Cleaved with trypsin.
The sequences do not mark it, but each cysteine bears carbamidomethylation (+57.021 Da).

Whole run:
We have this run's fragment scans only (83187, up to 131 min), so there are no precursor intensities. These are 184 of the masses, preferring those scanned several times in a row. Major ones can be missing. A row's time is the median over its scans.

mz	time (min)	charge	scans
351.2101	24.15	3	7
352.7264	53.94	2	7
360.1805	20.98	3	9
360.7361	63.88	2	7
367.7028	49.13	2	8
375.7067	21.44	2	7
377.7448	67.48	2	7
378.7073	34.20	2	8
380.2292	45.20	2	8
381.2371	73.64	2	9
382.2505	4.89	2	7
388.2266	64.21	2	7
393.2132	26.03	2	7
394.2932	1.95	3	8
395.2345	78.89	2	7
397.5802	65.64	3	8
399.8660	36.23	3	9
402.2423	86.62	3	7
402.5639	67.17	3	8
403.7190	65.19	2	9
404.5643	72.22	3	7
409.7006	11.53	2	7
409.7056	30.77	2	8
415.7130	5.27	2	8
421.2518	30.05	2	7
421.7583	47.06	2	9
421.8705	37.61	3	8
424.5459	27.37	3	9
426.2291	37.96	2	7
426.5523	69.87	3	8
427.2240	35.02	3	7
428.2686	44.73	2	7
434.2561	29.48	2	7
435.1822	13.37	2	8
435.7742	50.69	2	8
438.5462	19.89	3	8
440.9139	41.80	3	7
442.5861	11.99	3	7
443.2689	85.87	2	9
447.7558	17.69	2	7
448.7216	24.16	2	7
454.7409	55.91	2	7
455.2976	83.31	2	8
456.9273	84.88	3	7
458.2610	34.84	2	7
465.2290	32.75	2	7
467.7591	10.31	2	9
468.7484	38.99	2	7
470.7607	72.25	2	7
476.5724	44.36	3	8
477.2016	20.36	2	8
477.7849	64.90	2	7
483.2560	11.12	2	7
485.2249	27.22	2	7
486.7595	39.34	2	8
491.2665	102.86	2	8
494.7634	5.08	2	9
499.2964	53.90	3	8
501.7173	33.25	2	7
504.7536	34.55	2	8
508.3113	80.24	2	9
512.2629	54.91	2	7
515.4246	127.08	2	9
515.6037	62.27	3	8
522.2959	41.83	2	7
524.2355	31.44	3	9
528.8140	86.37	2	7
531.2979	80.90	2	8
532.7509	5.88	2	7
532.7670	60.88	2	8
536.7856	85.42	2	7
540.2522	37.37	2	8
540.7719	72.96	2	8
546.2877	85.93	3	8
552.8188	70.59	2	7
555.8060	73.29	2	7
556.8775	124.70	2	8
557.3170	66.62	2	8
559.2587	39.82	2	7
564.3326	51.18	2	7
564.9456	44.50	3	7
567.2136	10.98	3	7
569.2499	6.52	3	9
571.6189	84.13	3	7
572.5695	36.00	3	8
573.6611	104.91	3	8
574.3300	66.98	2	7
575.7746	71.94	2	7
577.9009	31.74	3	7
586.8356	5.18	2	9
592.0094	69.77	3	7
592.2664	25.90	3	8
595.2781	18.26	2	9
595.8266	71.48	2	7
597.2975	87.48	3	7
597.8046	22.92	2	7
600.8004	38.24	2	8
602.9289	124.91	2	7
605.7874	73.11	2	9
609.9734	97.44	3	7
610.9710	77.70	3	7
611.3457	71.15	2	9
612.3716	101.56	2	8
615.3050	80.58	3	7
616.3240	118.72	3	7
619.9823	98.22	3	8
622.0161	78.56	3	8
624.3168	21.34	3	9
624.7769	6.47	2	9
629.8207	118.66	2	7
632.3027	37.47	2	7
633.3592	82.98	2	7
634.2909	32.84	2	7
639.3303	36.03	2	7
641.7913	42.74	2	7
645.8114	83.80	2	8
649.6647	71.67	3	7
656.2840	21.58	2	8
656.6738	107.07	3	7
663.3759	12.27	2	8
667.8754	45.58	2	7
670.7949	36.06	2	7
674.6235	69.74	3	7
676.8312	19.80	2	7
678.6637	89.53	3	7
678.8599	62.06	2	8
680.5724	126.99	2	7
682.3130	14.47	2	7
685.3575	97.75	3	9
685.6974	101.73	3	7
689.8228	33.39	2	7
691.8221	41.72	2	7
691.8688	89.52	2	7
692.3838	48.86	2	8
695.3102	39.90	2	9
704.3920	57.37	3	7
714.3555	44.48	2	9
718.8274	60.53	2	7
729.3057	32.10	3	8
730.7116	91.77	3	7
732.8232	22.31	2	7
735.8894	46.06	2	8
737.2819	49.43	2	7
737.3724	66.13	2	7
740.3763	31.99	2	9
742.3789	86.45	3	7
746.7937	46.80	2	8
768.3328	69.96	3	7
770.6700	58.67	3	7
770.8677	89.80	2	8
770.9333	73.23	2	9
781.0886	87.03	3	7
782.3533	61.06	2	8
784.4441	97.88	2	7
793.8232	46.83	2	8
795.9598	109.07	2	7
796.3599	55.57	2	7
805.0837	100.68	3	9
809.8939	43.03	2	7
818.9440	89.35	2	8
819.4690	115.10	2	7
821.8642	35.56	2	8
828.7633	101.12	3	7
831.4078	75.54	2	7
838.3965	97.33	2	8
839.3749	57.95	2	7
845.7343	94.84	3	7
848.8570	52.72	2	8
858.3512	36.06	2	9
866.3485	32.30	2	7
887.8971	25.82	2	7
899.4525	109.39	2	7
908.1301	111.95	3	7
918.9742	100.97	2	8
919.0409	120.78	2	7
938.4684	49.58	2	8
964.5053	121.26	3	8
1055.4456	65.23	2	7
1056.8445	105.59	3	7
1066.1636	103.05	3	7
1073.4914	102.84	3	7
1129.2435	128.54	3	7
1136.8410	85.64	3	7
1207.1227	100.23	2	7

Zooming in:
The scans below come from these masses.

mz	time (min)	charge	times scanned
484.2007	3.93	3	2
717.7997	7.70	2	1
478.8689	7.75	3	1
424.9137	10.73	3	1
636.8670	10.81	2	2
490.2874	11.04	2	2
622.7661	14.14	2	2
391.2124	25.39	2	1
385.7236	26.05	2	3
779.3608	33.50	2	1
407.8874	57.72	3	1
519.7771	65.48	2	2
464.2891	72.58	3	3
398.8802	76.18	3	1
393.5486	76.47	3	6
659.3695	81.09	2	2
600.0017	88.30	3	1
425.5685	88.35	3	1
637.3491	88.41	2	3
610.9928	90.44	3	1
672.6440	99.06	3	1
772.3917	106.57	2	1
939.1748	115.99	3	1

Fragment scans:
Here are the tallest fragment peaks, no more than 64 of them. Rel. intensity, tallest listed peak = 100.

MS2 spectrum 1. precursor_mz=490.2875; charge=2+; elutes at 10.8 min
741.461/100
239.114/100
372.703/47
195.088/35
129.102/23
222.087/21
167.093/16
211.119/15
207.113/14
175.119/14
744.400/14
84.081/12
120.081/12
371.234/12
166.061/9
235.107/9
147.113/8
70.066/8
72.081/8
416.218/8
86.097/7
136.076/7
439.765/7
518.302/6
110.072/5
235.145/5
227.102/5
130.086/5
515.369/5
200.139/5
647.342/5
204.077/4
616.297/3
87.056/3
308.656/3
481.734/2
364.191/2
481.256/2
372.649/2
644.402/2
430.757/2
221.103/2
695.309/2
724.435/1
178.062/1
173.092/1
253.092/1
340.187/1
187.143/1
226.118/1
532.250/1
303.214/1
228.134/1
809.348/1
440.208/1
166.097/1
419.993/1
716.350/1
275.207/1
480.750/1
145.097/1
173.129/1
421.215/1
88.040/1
What each peak is:
y1 175.12
y2 303.21
y4 515.37
y5 644.40
y6 741.46
y6++ 371.23
y7++ 439.77
b2 239.11
y6-NH3 724.44
y7-H2O++ 430.76
b2-H2O 221.10
a2 211.12
int(PE) 227.10
int(PEL) 340.19
imm(P) 70.07
imm(V) 72.08
imm(K-NH3) 84.08
imm(L/I) 86.10
imm(H) 110.07
Suggested sequence: THPELVKR, 99%

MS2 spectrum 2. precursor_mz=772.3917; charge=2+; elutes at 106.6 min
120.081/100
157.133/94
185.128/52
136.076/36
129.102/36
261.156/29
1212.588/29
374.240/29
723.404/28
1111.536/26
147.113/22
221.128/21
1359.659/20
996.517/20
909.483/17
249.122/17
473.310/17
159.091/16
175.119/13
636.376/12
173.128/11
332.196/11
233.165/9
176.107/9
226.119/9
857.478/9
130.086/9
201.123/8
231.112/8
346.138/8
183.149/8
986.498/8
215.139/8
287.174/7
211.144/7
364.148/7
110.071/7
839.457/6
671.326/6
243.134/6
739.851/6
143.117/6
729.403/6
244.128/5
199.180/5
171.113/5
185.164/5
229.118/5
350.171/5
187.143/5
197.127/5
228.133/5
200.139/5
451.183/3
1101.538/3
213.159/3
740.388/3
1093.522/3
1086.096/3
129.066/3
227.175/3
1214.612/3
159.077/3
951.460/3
What each peak is:
y1 147.11
y2 261.16
y3 374.24
y4 473.31
y5 636.38
y6 723.40
y7 909.48
y8 996.52
y9 1111.54
y10 1212.59
y11 1359.66
b2 185.13
b3 332.20
y1-H2O 129.10
y1-NH3 130.09
y2-NH3 244.13
y9-H2O 1093.52
y11-H2O++ 671.33
a2 157.13
int(VL-CO) 185.16
int(LN-CO) 200.14
int(VL) 213.16
int(FT-CO) 221.13
int(LN) 228.13
int(FT-H2O) 231.11
int(FT) 249.12
int(FTD-H2O) 346.14
int(SYV) 350.17
int(FTD) 364.15
int(FTDS) 451.18
imm(F) 120.08
imm(Y) 136.08
imm(W) 159.09
Suggested sequence: AIFTDSWSYVLNK, 99%

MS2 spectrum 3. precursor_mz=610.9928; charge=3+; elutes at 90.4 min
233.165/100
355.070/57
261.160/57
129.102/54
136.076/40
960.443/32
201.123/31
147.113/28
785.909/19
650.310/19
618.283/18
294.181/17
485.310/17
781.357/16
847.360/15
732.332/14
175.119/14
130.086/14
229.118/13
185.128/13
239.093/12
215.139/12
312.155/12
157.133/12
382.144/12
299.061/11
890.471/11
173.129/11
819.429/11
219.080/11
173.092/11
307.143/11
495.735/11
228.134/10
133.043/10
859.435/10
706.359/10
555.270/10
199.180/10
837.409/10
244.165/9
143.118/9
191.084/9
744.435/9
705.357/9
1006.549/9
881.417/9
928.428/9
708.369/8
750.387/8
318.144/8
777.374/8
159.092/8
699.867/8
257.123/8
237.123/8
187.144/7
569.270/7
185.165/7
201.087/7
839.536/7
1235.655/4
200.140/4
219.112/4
What each peak is:
y1 147.11
y2 294.18
y8 1006.55
y10 1235.66
y11++ 699.87
y12++ 750.39
y13++ 785.91
y14++ 859.44
b2 261.16
y1-H2O 129.10
y1-NH3 130.09
a2 233.17
imm(Y) 136.08
Suggested sequence: IFATYTQEQVDKIFK, 50%; else LFATYTQEQVDKIFK, 50%
Leucine and isoleucine cannot be told apart here.

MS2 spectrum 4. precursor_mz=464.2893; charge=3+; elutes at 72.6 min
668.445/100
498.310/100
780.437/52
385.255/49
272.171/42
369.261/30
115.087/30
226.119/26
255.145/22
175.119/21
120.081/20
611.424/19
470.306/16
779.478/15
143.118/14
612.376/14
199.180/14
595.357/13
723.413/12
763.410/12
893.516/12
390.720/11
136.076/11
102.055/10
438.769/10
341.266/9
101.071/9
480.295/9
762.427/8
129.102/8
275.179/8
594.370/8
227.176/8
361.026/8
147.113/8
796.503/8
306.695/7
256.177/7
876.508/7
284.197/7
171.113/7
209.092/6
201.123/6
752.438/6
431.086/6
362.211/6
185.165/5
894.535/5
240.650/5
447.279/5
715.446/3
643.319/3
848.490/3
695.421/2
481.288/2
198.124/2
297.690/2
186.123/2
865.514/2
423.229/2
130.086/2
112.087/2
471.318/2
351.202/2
What each peak is: no assignments
Suggested sequence: none found

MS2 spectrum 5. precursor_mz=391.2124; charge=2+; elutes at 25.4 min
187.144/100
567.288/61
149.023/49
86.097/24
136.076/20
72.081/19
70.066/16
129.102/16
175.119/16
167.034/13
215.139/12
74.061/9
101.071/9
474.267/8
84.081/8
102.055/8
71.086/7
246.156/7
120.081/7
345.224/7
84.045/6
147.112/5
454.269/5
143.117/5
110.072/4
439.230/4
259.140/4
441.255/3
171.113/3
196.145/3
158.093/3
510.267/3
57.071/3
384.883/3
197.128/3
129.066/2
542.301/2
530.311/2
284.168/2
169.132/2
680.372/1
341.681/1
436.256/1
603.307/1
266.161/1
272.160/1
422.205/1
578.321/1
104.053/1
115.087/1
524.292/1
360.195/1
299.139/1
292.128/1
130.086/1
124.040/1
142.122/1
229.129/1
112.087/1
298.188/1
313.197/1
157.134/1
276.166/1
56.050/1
What each peak is:
y1 175.12
y2 276.17
y3 439.23
y4 510.27
y5 567.29
y6 680.37
b2 215.14
b3 272.16
y1-NH3 158.09
y2-NH3 259.14
y3-NH3 422.21
b2-H2O 197.13
a1 74.06
a2 187.14
int(GA-CO) 101.07
int(GA) 129.07
int(LG-CO) 143.12
int(LG) 171.11
int(GAY) 292.13
imm(L/I) 86.10
imm(R-NH3) 112.09
imm(Y) 136.08
Suggested sequence: TLGAYTR, 99%

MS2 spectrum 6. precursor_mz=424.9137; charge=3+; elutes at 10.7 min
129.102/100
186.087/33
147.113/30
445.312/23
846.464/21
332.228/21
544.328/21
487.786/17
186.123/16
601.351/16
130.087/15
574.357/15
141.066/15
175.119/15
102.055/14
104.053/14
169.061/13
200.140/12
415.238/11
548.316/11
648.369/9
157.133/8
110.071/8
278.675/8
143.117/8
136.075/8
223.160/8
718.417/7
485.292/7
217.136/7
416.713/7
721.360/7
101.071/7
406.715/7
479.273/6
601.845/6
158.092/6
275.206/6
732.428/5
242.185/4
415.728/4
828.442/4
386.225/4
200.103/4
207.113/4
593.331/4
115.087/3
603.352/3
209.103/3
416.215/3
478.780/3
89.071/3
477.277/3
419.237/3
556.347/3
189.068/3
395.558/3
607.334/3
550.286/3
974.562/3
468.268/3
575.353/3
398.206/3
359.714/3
What each peak is:
y1 147.11
y2 275.21
y3 332.23
y4 445.31
y4++ 223.16
y5 574.36
y7 732.43
y8 846.46
y9 974.56
y9++ 487.79
y10++ 544.33
y11++ 601.35
b2 186.09
y1-H2O 129.10
y1-NH3 130.09
y5-H2O 556.35
y5-H2O++ 278.68
y9-H2O++ 478.78
y9-NH3++ 479.27
b2-NH3 169.06
a2 158.09
prec-NH3+++ 419.24
int(GK) 186.12
int(IK) 242.19
imm(E) 102.06
Suggested sequence: ANIKNGTELGKK, 99%

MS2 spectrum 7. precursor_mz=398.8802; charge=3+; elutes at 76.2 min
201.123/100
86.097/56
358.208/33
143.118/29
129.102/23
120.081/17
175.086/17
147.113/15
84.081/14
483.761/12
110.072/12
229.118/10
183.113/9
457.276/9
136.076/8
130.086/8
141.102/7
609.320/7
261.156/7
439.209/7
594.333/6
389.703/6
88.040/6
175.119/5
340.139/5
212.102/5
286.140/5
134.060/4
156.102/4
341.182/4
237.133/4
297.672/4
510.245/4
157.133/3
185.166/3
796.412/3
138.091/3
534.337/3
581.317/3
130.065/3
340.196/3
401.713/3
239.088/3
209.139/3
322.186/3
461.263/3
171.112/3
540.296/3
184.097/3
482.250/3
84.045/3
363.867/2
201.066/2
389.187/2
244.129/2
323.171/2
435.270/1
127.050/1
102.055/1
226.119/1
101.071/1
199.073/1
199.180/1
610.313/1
What each peak is:
y1 147.11
y2 261.16
y3 358.21
y4 457.28
y5 594.33
y5++ 297.67
y6 796.41
y8++ 483.76
y9++ 540.30
b2 229.12
b3 286.14
y1-H2O 129.10
y1-NH3 130.09
y2-NH3 244.13
y3-H2O 340.20
y3-NH3 341.18
a1 88.04
a2 201.12
int(LG-CO) 143.12
int(LG) 171.11
int(HV-CO) 209.14
int(PN) 212.10
int(HV) 237.13
int(W(ox)H) 340.14
int(W(ox)HV) 439.21
int(GIW(ox)H) 510.25
imm(K-NH3) 84.08
imm(L/I) 86.10
imm(H) 110.07
Suggested sequence: DLGIW(ox)HVPNK, 90%

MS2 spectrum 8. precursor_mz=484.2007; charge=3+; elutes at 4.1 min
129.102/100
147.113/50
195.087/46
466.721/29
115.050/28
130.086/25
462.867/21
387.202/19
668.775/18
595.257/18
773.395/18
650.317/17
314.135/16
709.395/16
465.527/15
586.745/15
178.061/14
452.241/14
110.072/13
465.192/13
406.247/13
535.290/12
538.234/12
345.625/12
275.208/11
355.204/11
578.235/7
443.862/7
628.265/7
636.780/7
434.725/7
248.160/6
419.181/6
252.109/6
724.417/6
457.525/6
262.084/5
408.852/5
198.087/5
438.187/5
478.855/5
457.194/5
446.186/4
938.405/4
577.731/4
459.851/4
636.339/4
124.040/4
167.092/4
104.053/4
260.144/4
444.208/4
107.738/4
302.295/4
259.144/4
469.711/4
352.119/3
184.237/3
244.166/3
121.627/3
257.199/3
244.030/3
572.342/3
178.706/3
What each peak is:
y1 147.11
y2 275.21
y3 406.25
y4 535.29
y5 650.32
y7 938.41
y7++ 469.71
y8++ 538.23
y9++ 595.26
y10++ 668.78
y10+++ 446.19
y11+++ 465.19
b2 115.05
b3 262.08
y1-H2O 129.10
y1-NH3 130.09
y2-H2O 257.20
y4-H2O++ 259.14
y9-NH3++ 586.75
y10-CH4SO++ 636.78
b3-CH4SO 198.09
prec-CH4SO+++ 462.87
imm(M) 104.05
imm(H) 110.07
y11+++ 13C 465.53
Suggested sequence: GGM(ox)NHCQDEMKK, 99%

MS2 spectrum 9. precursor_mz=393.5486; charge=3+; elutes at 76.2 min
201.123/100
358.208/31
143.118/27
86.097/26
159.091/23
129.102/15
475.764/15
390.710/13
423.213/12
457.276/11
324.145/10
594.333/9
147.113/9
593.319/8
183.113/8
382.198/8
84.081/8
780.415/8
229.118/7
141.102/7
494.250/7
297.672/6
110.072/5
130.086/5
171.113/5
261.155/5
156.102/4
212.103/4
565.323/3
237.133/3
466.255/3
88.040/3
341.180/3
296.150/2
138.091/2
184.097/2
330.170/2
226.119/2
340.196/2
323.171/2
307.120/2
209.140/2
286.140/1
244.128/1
Compared with scan 7, this peptide measures about 15.99 Da lighter. The peaks in common include scan 7's b2, b3, y1, y2, y3, y4, y5 and y5++. Shifted by that mass, divided by the ion's charge: scan 7's y6 to 780.42, y8++ to 475.76.
What each peak is:
y1 147.11
y2 261.16
y3 358.21
y4 457.28
y5 594.33
y5++ 297.67
y6 780.42
y6++ 390.71
y8++ 475.76
b2 229.12
b3 286.14
y1-H2O 129.10
y1-NH3 130.09
y2-NH3 244.13
y3-H2O 340.20
y3-NH3 341.18
y6-NH3++ 382.20
a1 88.04
a2 201.12
int(LG-CO) 143.12
int(LG) 171.11
int(HV-CO) 209.14
int(PN) 212.10
int(HV) 237.13
int(WH-CO) 296.15
int(WH) 324.15
int(WHV) 423.21
int(GIWH) 494.25
imm(K-NH3) 84.08
imm(L/I) 86.10
imm(H) 110.07
imm(W) 159.09
Suggested sequence: DLGIWHVPNK, 99%

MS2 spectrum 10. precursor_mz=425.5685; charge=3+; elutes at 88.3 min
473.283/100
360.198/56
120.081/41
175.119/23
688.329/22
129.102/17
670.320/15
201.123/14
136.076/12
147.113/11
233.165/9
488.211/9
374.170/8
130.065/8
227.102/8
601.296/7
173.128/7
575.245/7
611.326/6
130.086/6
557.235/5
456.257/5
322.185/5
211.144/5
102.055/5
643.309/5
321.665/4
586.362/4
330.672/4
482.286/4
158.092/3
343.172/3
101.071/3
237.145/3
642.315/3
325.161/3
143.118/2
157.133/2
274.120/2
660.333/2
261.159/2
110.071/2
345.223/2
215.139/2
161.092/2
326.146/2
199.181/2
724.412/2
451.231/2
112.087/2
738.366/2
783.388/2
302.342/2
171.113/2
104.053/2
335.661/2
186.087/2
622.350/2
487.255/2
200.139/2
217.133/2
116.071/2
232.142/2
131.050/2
What each peak is:
y1 175.12
y3 360.20
y4 473.28
y4++ 237.15
y5 586.36
b2 211.14
b4 487.26
b5 601.30
b6 688.33
y1-NH3 158.09
y3-NH3 343.17
y4-NH3 456.26
b6-H2O 670.32
a6 660.33
int(IG-CO) 143.12
int(IG) 171.11
int(SI-CO) 173.13
int(GQ) 186.09
int(SI) 201.12
int(PE) 227.10
int(PEF) 374.17
int(PEFN) 488.21
int(PEFNS) 575.25
imm(Q) 101.07
imm(E) 102.06
imm(R-NH3) 112.09
imm(F) 120.08
Suggested sequence: IPEFNSIIGQR selected as M+1, 99%

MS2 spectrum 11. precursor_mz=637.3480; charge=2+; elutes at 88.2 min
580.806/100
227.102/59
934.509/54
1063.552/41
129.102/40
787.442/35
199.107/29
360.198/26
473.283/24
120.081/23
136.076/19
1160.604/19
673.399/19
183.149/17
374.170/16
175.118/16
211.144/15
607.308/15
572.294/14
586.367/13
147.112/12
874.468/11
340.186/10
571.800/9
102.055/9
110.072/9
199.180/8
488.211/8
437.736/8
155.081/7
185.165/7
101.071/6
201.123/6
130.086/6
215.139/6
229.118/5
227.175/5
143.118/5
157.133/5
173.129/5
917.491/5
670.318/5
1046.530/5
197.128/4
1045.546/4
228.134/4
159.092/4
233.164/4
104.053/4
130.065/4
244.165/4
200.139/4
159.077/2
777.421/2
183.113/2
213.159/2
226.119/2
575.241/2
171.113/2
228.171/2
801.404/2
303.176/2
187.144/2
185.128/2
What each peak is:
y1 175.12
y2 303.18
y3 360.20
y4 473.28
y5 586.37
y6 673.40
y7 787.44
y8 934.51
y9 1063.55
y10 1160.60
y10++ 580.81
b2 211.14
b3 340.19
y8-NH3 917.49
y9-H2O 1045.55
y9-NH3 1046.53
y10-H2O++ 571.80
y10-NH3++ 572.29
b6-H2O 670.32
a2 183.15
int(IG-CO) 143.12
int(IG) 171.11
int(SI-CO) 173.13
int(SI-H2O) 183.11
int(PE-CO) 199.11
int(II-CO) 199.18
int(SI) 201.12
int(PE) 227.10
int(II) 227.18
int(PEF) 374.17
int(PEFN) 488.21
int(PEFNS) 575.24
imm(Q) 101.07
imm(E) 102.06
imm(F) 120.08
Suggested sequence: IPEFNSIIGQR, 99%

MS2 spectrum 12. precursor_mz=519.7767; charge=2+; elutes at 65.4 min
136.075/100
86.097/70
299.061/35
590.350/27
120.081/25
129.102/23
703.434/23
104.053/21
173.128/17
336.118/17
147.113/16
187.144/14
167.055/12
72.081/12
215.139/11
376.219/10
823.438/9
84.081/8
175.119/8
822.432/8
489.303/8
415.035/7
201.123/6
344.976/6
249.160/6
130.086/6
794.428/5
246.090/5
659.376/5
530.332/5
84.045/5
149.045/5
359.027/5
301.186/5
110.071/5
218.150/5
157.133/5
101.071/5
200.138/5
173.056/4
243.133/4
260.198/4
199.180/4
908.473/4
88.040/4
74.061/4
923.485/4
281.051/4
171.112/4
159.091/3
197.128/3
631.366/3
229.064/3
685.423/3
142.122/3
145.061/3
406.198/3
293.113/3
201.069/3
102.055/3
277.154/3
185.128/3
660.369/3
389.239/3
What each peak is:
y1 147.11
y2 218.15
y4 376.22
y5 489.30
y6 590.35
y7 703.43
b2 173.06
b3 336.12
y1-H2O 129.10
y1-NH3 130.09
y2-H2O 200.14
y2-NH3 201.12
y7-H2O 685.42
a1 88.04
a2 145.06
int(LT-CO) 187.14
int(LT-H2O) 197.13
int(LT) 215.14
int(YL-CO) 249.16
int(YL) 277.15
imm(T) 74.06
imm(K-NH3) 84.08
imm(L/I) 86.10
imm(Y) 136.08
Suggested sequence: DGYLTISAAK, 90%; else DGYLTLSAAK, 5%
Leucine and isoleucine cannot be told apart here.

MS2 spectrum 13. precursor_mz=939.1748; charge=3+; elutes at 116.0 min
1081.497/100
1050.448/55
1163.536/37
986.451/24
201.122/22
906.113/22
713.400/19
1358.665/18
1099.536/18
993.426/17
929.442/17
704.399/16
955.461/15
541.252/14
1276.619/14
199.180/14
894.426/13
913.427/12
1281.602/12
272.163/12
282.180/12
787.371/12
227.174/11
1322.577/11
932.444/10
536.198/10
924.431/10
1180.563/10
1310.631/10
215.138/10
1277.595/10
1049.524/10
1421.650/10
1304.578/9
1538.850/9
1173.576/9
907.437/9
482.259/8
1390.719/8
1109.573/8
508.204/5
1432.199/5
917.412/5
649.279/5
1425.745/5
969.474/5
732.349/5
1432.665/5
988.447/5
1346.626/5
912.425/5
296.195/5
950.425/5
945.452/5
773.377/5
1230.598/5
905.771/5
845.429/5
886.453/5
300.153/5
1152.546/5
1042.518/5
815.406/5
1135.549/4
What each peak is:
y4 482.26
y6 732.35
y9 993.43
y10 1050.45
y11 1163.54
y12 1276.62
b2 201.12
b13++ 713.40
b14 1538.85
y10-CH4SO 986.45
y11-CH4SO 1099.54
b3-H2O 282.18
b13-H2O++ 704.40
Suggested sequence: ISVINNLLDKVDTLIIGGGM(ox)SYTFSK selected as M+1, 90%

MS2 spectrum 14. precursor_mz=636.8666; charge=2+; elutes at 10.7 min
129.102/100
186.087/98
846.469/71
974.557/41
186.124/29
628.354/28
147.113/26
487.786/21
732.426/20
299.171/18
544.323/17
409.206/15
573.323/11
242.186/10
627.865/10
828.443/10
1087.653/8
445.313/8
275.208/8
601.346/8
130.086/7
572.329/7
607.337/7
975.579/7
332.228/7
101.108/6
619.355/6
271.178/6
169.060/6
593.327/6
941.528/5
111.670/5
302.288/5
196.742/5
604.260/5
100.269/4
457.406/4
Same neutral mass as scan 6, in a different charge state and at about the same time. Shared peaks include that scan's y3, y4, y7, y8, y9, y9++, y10++ and y11++.
What each peak is:
y1 147.11
y2 275.21
y3 332.23
y4 445.31
y7 732.43
y8 846.47
y9 974.56
y9++ 487.79
y10 1087.65
y10++ 544.32
y11++ 601.35
b2 186.09
b3 299.17
y1-H2O 129.10
y1-NH3 130.09
b2-NH3 169.06
a3 271.18
prec-H2O++ 627.87
prec-NH3++ 628.35
int(GK) 186.12
int(IK) 242.19
imm(K) 101.11
Suggested sequence: ANIKNGTELGKK, 99%

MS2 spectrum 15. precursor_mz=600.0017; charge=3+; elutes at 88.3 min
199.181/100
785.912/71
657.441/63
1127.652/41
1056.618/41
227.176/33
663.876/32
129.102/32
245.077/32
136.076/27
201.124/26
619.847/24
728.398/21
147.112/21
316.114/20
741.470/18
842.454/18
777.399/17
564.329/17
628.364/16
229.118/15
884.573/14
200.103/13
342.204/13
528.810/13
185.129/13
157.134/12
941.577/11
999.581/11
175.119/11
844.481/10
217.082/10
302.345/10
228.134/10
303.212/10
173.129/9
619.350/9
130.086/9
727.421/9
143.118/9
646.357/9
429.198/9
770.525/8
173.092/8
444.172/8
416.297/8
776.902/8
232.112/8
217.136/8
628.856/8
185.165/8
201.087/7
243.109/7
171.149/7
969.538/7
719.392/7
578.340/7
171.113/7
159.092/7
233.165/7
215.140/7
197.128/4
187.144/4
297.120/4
What each peak is:
y1 147.11
y2 303.21
y3 416.30
y5 657.44
y8 941.58
y9 1056.62
y9++ 528.81
b7++ 429.20
y1-H2O 129.10
y1-NH3 130.09
Suggested sequence: QQIKEDN(deam)IGNQLLRK, 20%; else DILELADTVSELRPVK, 15%; else QQIKEDNIGN(deam)QLLRK, 10%

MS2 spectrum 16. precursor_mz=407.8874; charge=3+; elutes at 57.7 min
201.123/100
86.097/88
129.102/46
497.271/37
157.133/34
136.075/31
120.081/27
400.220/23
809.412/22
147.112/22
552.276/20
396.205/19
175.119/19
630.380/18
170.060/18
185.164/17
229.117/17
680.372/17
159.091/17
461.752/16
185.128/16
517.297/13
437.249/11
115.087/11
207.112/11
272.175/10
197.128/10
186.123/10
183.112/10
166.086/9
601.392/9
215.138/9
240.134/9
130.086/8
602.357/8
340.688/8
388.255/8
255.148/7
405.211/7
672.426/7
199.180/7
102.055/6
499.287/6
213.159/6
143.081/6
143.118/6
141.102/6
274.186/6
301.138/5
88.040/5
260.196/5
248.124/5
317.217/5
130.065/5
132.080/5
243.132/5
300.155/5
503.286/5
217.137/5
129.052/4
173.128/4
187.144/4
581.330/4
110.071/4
What each peak is:
y1 175.12
y2 274.19
y3 437.25
y4 552.28
y5 680.37
y5++ 340.69
y6 809.41
y6++ 405.21
y7++ 461.75
y8++ 497.27
b2 229.12
b3 300.16
y6-H2O++ 396.21
a1 88.04
a2 201.12
int(LA-CO) 157.13
int(LA) 185.13
int(LE-CO) 215.14
int(LE) 243.13
imm(L/I) 86.10
imm(E) 102.06
imm(Y) 136.08
Suggested sequence: DLALEKDYVR, 99%

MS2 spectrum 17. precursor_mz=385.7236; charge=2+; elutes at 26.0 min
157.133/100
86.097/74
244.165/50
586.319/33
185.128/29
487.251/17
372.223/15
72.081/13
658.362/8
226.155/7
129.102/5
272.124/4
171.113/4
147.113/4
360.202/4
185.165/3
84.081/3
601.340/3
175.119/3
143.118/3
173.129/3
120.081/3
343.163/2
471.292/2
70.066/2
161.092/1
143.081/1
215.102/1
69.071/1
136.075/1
What each peak is:
y1 147.11
y2 244.17
y4 372.22
y5 487.25
y6 586.32
b2 185.13
y1-H2O 129.10
y2-H2O 226.16
a2 157.13
int(VD) 215.10
int(VDG) 272.12
int(VDGA) 343.16
imm(P) 70.07
imm(V) 72.08
imm(K-NH3) 84.08
imm(L/I) 86.10
Suggested sequence: AIVDGAPK, 75%; else ALVDGAPK, 20%
Leucine and isoleucine cannot be told apart here.

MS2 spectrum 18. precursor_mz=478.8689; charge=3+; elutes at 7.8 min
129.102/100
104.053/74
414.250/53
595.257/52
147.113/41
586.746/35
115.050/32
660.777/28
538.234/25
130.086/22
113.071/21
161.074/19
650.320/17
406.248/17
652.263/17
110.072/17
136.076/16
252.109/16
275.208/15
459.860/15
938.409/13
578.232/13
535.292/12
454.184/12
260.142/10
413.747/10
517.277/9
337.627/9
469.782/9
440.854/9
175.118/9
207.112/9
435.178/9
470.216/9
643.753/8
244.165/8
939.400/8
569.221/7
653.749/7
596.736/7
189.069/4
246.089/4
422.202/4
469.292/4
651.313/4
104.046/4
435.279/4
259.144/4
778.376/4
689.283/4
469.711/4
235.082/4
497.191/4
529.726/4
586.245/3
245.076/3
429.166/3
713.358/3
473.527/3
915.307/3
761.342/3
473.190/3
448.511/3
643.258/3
Against scan 8, the neutral mass is about 16.00 Da lighter. The peaks in common include scan 8's y2, y3, y4, y5, y7, y7++, y8++ and y9++. Moved by the same mass, divided by the ion's charge: scan 8's b3 to 246.09, y10++ to 660.78, y10+++ to 440.85, y11+++ to 459.86.
What each peak is:
y1 147.11
y2 275.21
y3 406.25
y4 535.29
y5 650.32
y6 778.38
y7 938.41
y7++ 469.71
y8++ 538.23
y9++ 595.26
y10++ 660.78
y10+++ 440.85
y11++ 689.28
y11+++ 459.86
b2 115.05
b3 246.09
b5 497.19
y1-H2O 129.10
y1-NH3 130.09
y4-H2O 517.28
y4-H2O++ 259.14
y6-NH3 761.34
y8-NH3++ 529.73
y9-H2O++ 586.25
y9-NH3++ 586.75
y10-NH3++ 652.26
prec-NH3+++ 473.19
int(GM-CO) 161.07
int(GM) 189.07
int(DE) 245.08
int(NH) 252.11
int(MK) 260.14
imm(M) 104.05
imm(H) 110.07
prec-NH3+++ 13C 473.53
Suggested sequence: GGMNHCQDEMKK, 99%

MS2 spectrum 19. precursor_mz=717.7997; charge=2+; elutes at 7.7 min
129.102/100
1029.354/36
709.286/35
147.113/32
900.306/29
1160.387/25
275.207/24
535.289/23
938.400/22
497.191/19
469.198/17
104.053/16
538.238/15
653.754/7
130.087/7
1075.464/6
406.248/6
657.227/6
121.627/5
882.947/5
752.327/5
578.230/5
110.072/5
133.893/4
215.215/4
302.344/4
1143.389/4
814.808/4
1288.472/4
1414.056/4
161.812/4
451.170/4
Same neutral mass as scan 18, at another charge and at about the same time. Shared peaks include scan 18's b5, y1, y2, y3, y4, y7 and y8++.
What each peak is:
y1 147.11
y2 275.21
y3 406.25
y4 535.29
y7 938.40
y8 1075.46
y8++ 538.24
b5 497.19
b6 657.23
b8 900.31
b9 1029.35
b10 1160.39
y1-H2O 129.10
y1-NH3 130.09
a5 469.20
prec-NH3++ 709.29
imm(M) 104.05
imm(H) 110.07
Suggested sequence: GGMNHCQDEMKK, 99%

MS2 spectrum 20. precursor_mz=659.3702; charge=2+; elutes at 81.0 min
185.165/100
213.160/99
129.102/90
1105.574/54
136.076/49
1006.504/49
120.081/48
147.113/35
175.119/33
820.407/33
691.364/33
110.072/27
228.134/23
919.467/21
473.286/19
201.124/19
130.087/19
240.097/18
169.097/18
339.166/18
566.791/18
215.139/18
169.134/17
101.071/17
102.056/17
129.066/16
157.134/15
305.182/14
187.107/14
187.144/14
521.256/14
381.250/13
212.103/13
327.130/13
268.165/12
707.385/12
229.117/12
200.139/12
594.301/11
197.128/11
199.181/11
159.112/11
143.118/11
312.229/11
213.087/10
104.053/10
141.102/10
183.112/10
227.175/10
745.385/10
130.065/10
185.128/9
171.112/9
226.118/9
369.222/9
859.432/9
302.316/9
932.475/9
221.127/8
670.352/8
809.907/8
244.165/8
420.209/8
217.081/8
What each peak is:
y1 147.11
y3 305.18
y4 420.21
y5 521.26
y7 691.36
y8 820.41
y9 919.47
y10 1006.50
y11 1105.57
b2 213.16
b3 312.23
y1-H2O 129.10
y1-NH3 130.09
b4-H2O 381.25
a2 185.17
imm(E) 102.06
Suggested sequence: IVVSVEGLTDGTK, 90%

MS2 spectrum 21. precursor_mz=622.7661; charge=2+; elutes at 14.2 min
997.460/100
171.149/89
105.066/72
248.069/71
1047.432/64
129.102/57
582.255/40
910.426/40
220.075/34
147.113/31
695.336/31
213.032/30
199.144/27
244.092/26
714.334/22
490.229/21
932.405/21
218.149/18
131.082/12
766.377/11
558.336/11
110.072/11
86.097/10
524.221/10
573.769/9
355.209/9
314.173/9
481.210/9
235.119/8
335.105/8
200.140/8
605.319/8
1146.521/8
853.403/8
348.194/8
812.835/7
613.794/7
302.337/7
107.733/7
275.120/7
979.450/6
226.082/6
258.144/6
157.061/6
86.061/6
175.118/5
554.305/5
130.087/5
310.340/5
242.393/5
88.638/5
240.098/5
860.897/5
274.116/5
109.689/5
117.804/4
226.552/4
What each peak is:
y1 147.11
y4 481.21
y5 582.26
y6 695.34
y7 766.38
y8 853.40
y9 910.43
y10 997.46
b2 248.07
b3 335.11
y1-H2O 129.10
y1-NH3 130.09
y10-H2O 979.45
y10-H2O++ 490.23
a2 220.08
imm(L/I) 86.10
Suggested sequence: SCSGSAITCSSK, 99%

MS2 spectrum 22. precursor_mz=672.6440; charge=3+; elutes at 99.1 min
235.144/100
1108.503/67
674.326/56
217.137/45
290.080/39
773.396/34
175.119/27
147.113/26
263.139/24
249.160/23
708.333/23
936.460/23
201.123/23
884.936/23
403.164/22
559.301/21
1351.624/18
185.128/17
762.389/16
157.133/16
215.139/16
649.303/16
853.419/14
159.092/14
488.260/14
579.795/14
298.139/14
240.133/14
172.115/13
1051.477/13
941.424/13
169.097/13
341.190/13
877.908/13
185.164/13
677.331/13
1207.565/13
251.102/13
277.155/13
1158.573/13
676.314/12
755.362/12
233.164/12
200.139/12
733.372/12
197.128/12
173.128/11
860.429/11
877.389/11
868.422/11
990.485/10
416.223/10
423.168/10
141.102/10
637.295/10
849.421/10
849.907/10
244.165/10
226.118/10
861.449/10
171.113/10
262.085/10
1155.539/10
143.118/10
What each peak is:
y1 147.11
y3 341.19
y4 488.26
y5 559.30
y6 674.33
y7 773.40
y8 936.46
y9 1051.48
y10 1108.50
y11 1207.57
y13 1351.62
y13++ 676.31
y16++ 877.39
b2 263.14
b3 423.17
a2 235.14
int(CEL) 403.16
Suggested sequence: YVCELGSVGDYVDAFGHK, 99%

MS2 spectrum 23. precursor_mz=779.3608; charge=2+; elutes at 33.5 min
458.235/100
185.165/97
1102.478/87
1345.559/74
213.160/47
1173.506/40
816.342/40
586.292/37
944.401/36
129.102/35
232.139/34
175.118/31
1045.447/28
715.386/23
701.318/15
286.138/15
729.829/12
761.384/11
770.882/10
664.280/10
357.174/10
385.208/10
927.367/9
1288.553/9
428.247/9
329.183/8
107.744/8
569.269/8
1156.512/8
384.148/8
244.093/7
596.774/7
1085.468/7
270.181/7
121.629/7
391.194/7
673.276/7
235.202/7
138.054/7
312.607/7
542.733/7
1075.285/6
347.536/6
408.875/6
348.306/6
What each peak is:
y1 175.12
y2 232.14
y4 458.24
y5 586.29
y6 701.32
y7 816.34
y8 944.40
y9 1045.45
y10 1102.48
y11 1173.51
y12 1288.55
y13 1345.56
y13++ 673.28
y14++ 729.83
b2 213.16
b3 270.18
b4 385.21
y5-NH3 569.27
y8-NH3 927.37
y10-H2O++ 542.73
y13-H2O++ 664.28
a2 185.17
int(QD) 244.09
int(LGD) 286.14
int(LGDA) 357.17
Suggested sequence: VLGDAGTQDDQPEGR, 99%

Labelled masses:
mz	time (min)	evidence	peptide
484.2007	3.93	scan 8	GGM(ox)NHCQDEMKK
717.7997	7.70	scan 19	GGMNHCQDEMKK
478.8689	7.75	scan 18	GGMNHCQDEMKK
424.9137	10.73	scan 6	ANIKNGTELGKK
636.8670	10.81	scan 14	ANIKNGTELGKK
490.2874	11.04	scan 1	THPELVKR
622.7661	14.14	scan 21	SCSGSAITCSSK
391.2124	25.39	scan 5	TLGAYTR
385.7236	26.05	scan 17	AIVDGAPK (I or L uncertain)
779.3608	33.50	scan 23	VLGDAGTQDDQPEGR
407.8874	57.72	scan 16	DLALEKDYVR
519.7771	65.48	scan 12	DGYLTISAAK
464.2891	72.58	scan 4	unlabelled
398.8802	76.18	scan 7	DLGIW(ox)HVPNK
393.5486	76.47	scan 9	DLGIWHVPNK
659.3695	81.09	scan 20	IVVSVEGLTDGTK
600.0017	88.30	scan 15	QQIKEDN(deam)IGNQLLRK (only a guess)
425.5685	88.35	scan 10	IPEFNSIIGQR selected as M+1
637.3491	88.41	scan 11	IPEFNSIIGQR
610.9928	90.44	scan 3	IFATYTQEQVDKIFK (I or L uncertain)
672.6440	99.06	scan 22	YVCELGSVGDYVDAFGHK
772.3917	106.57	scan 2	AIFTDSWSYVLNK
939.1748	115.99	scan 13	ISVINNLLDKVDTLIIGGGM(ox)SYTFSK selected as M+1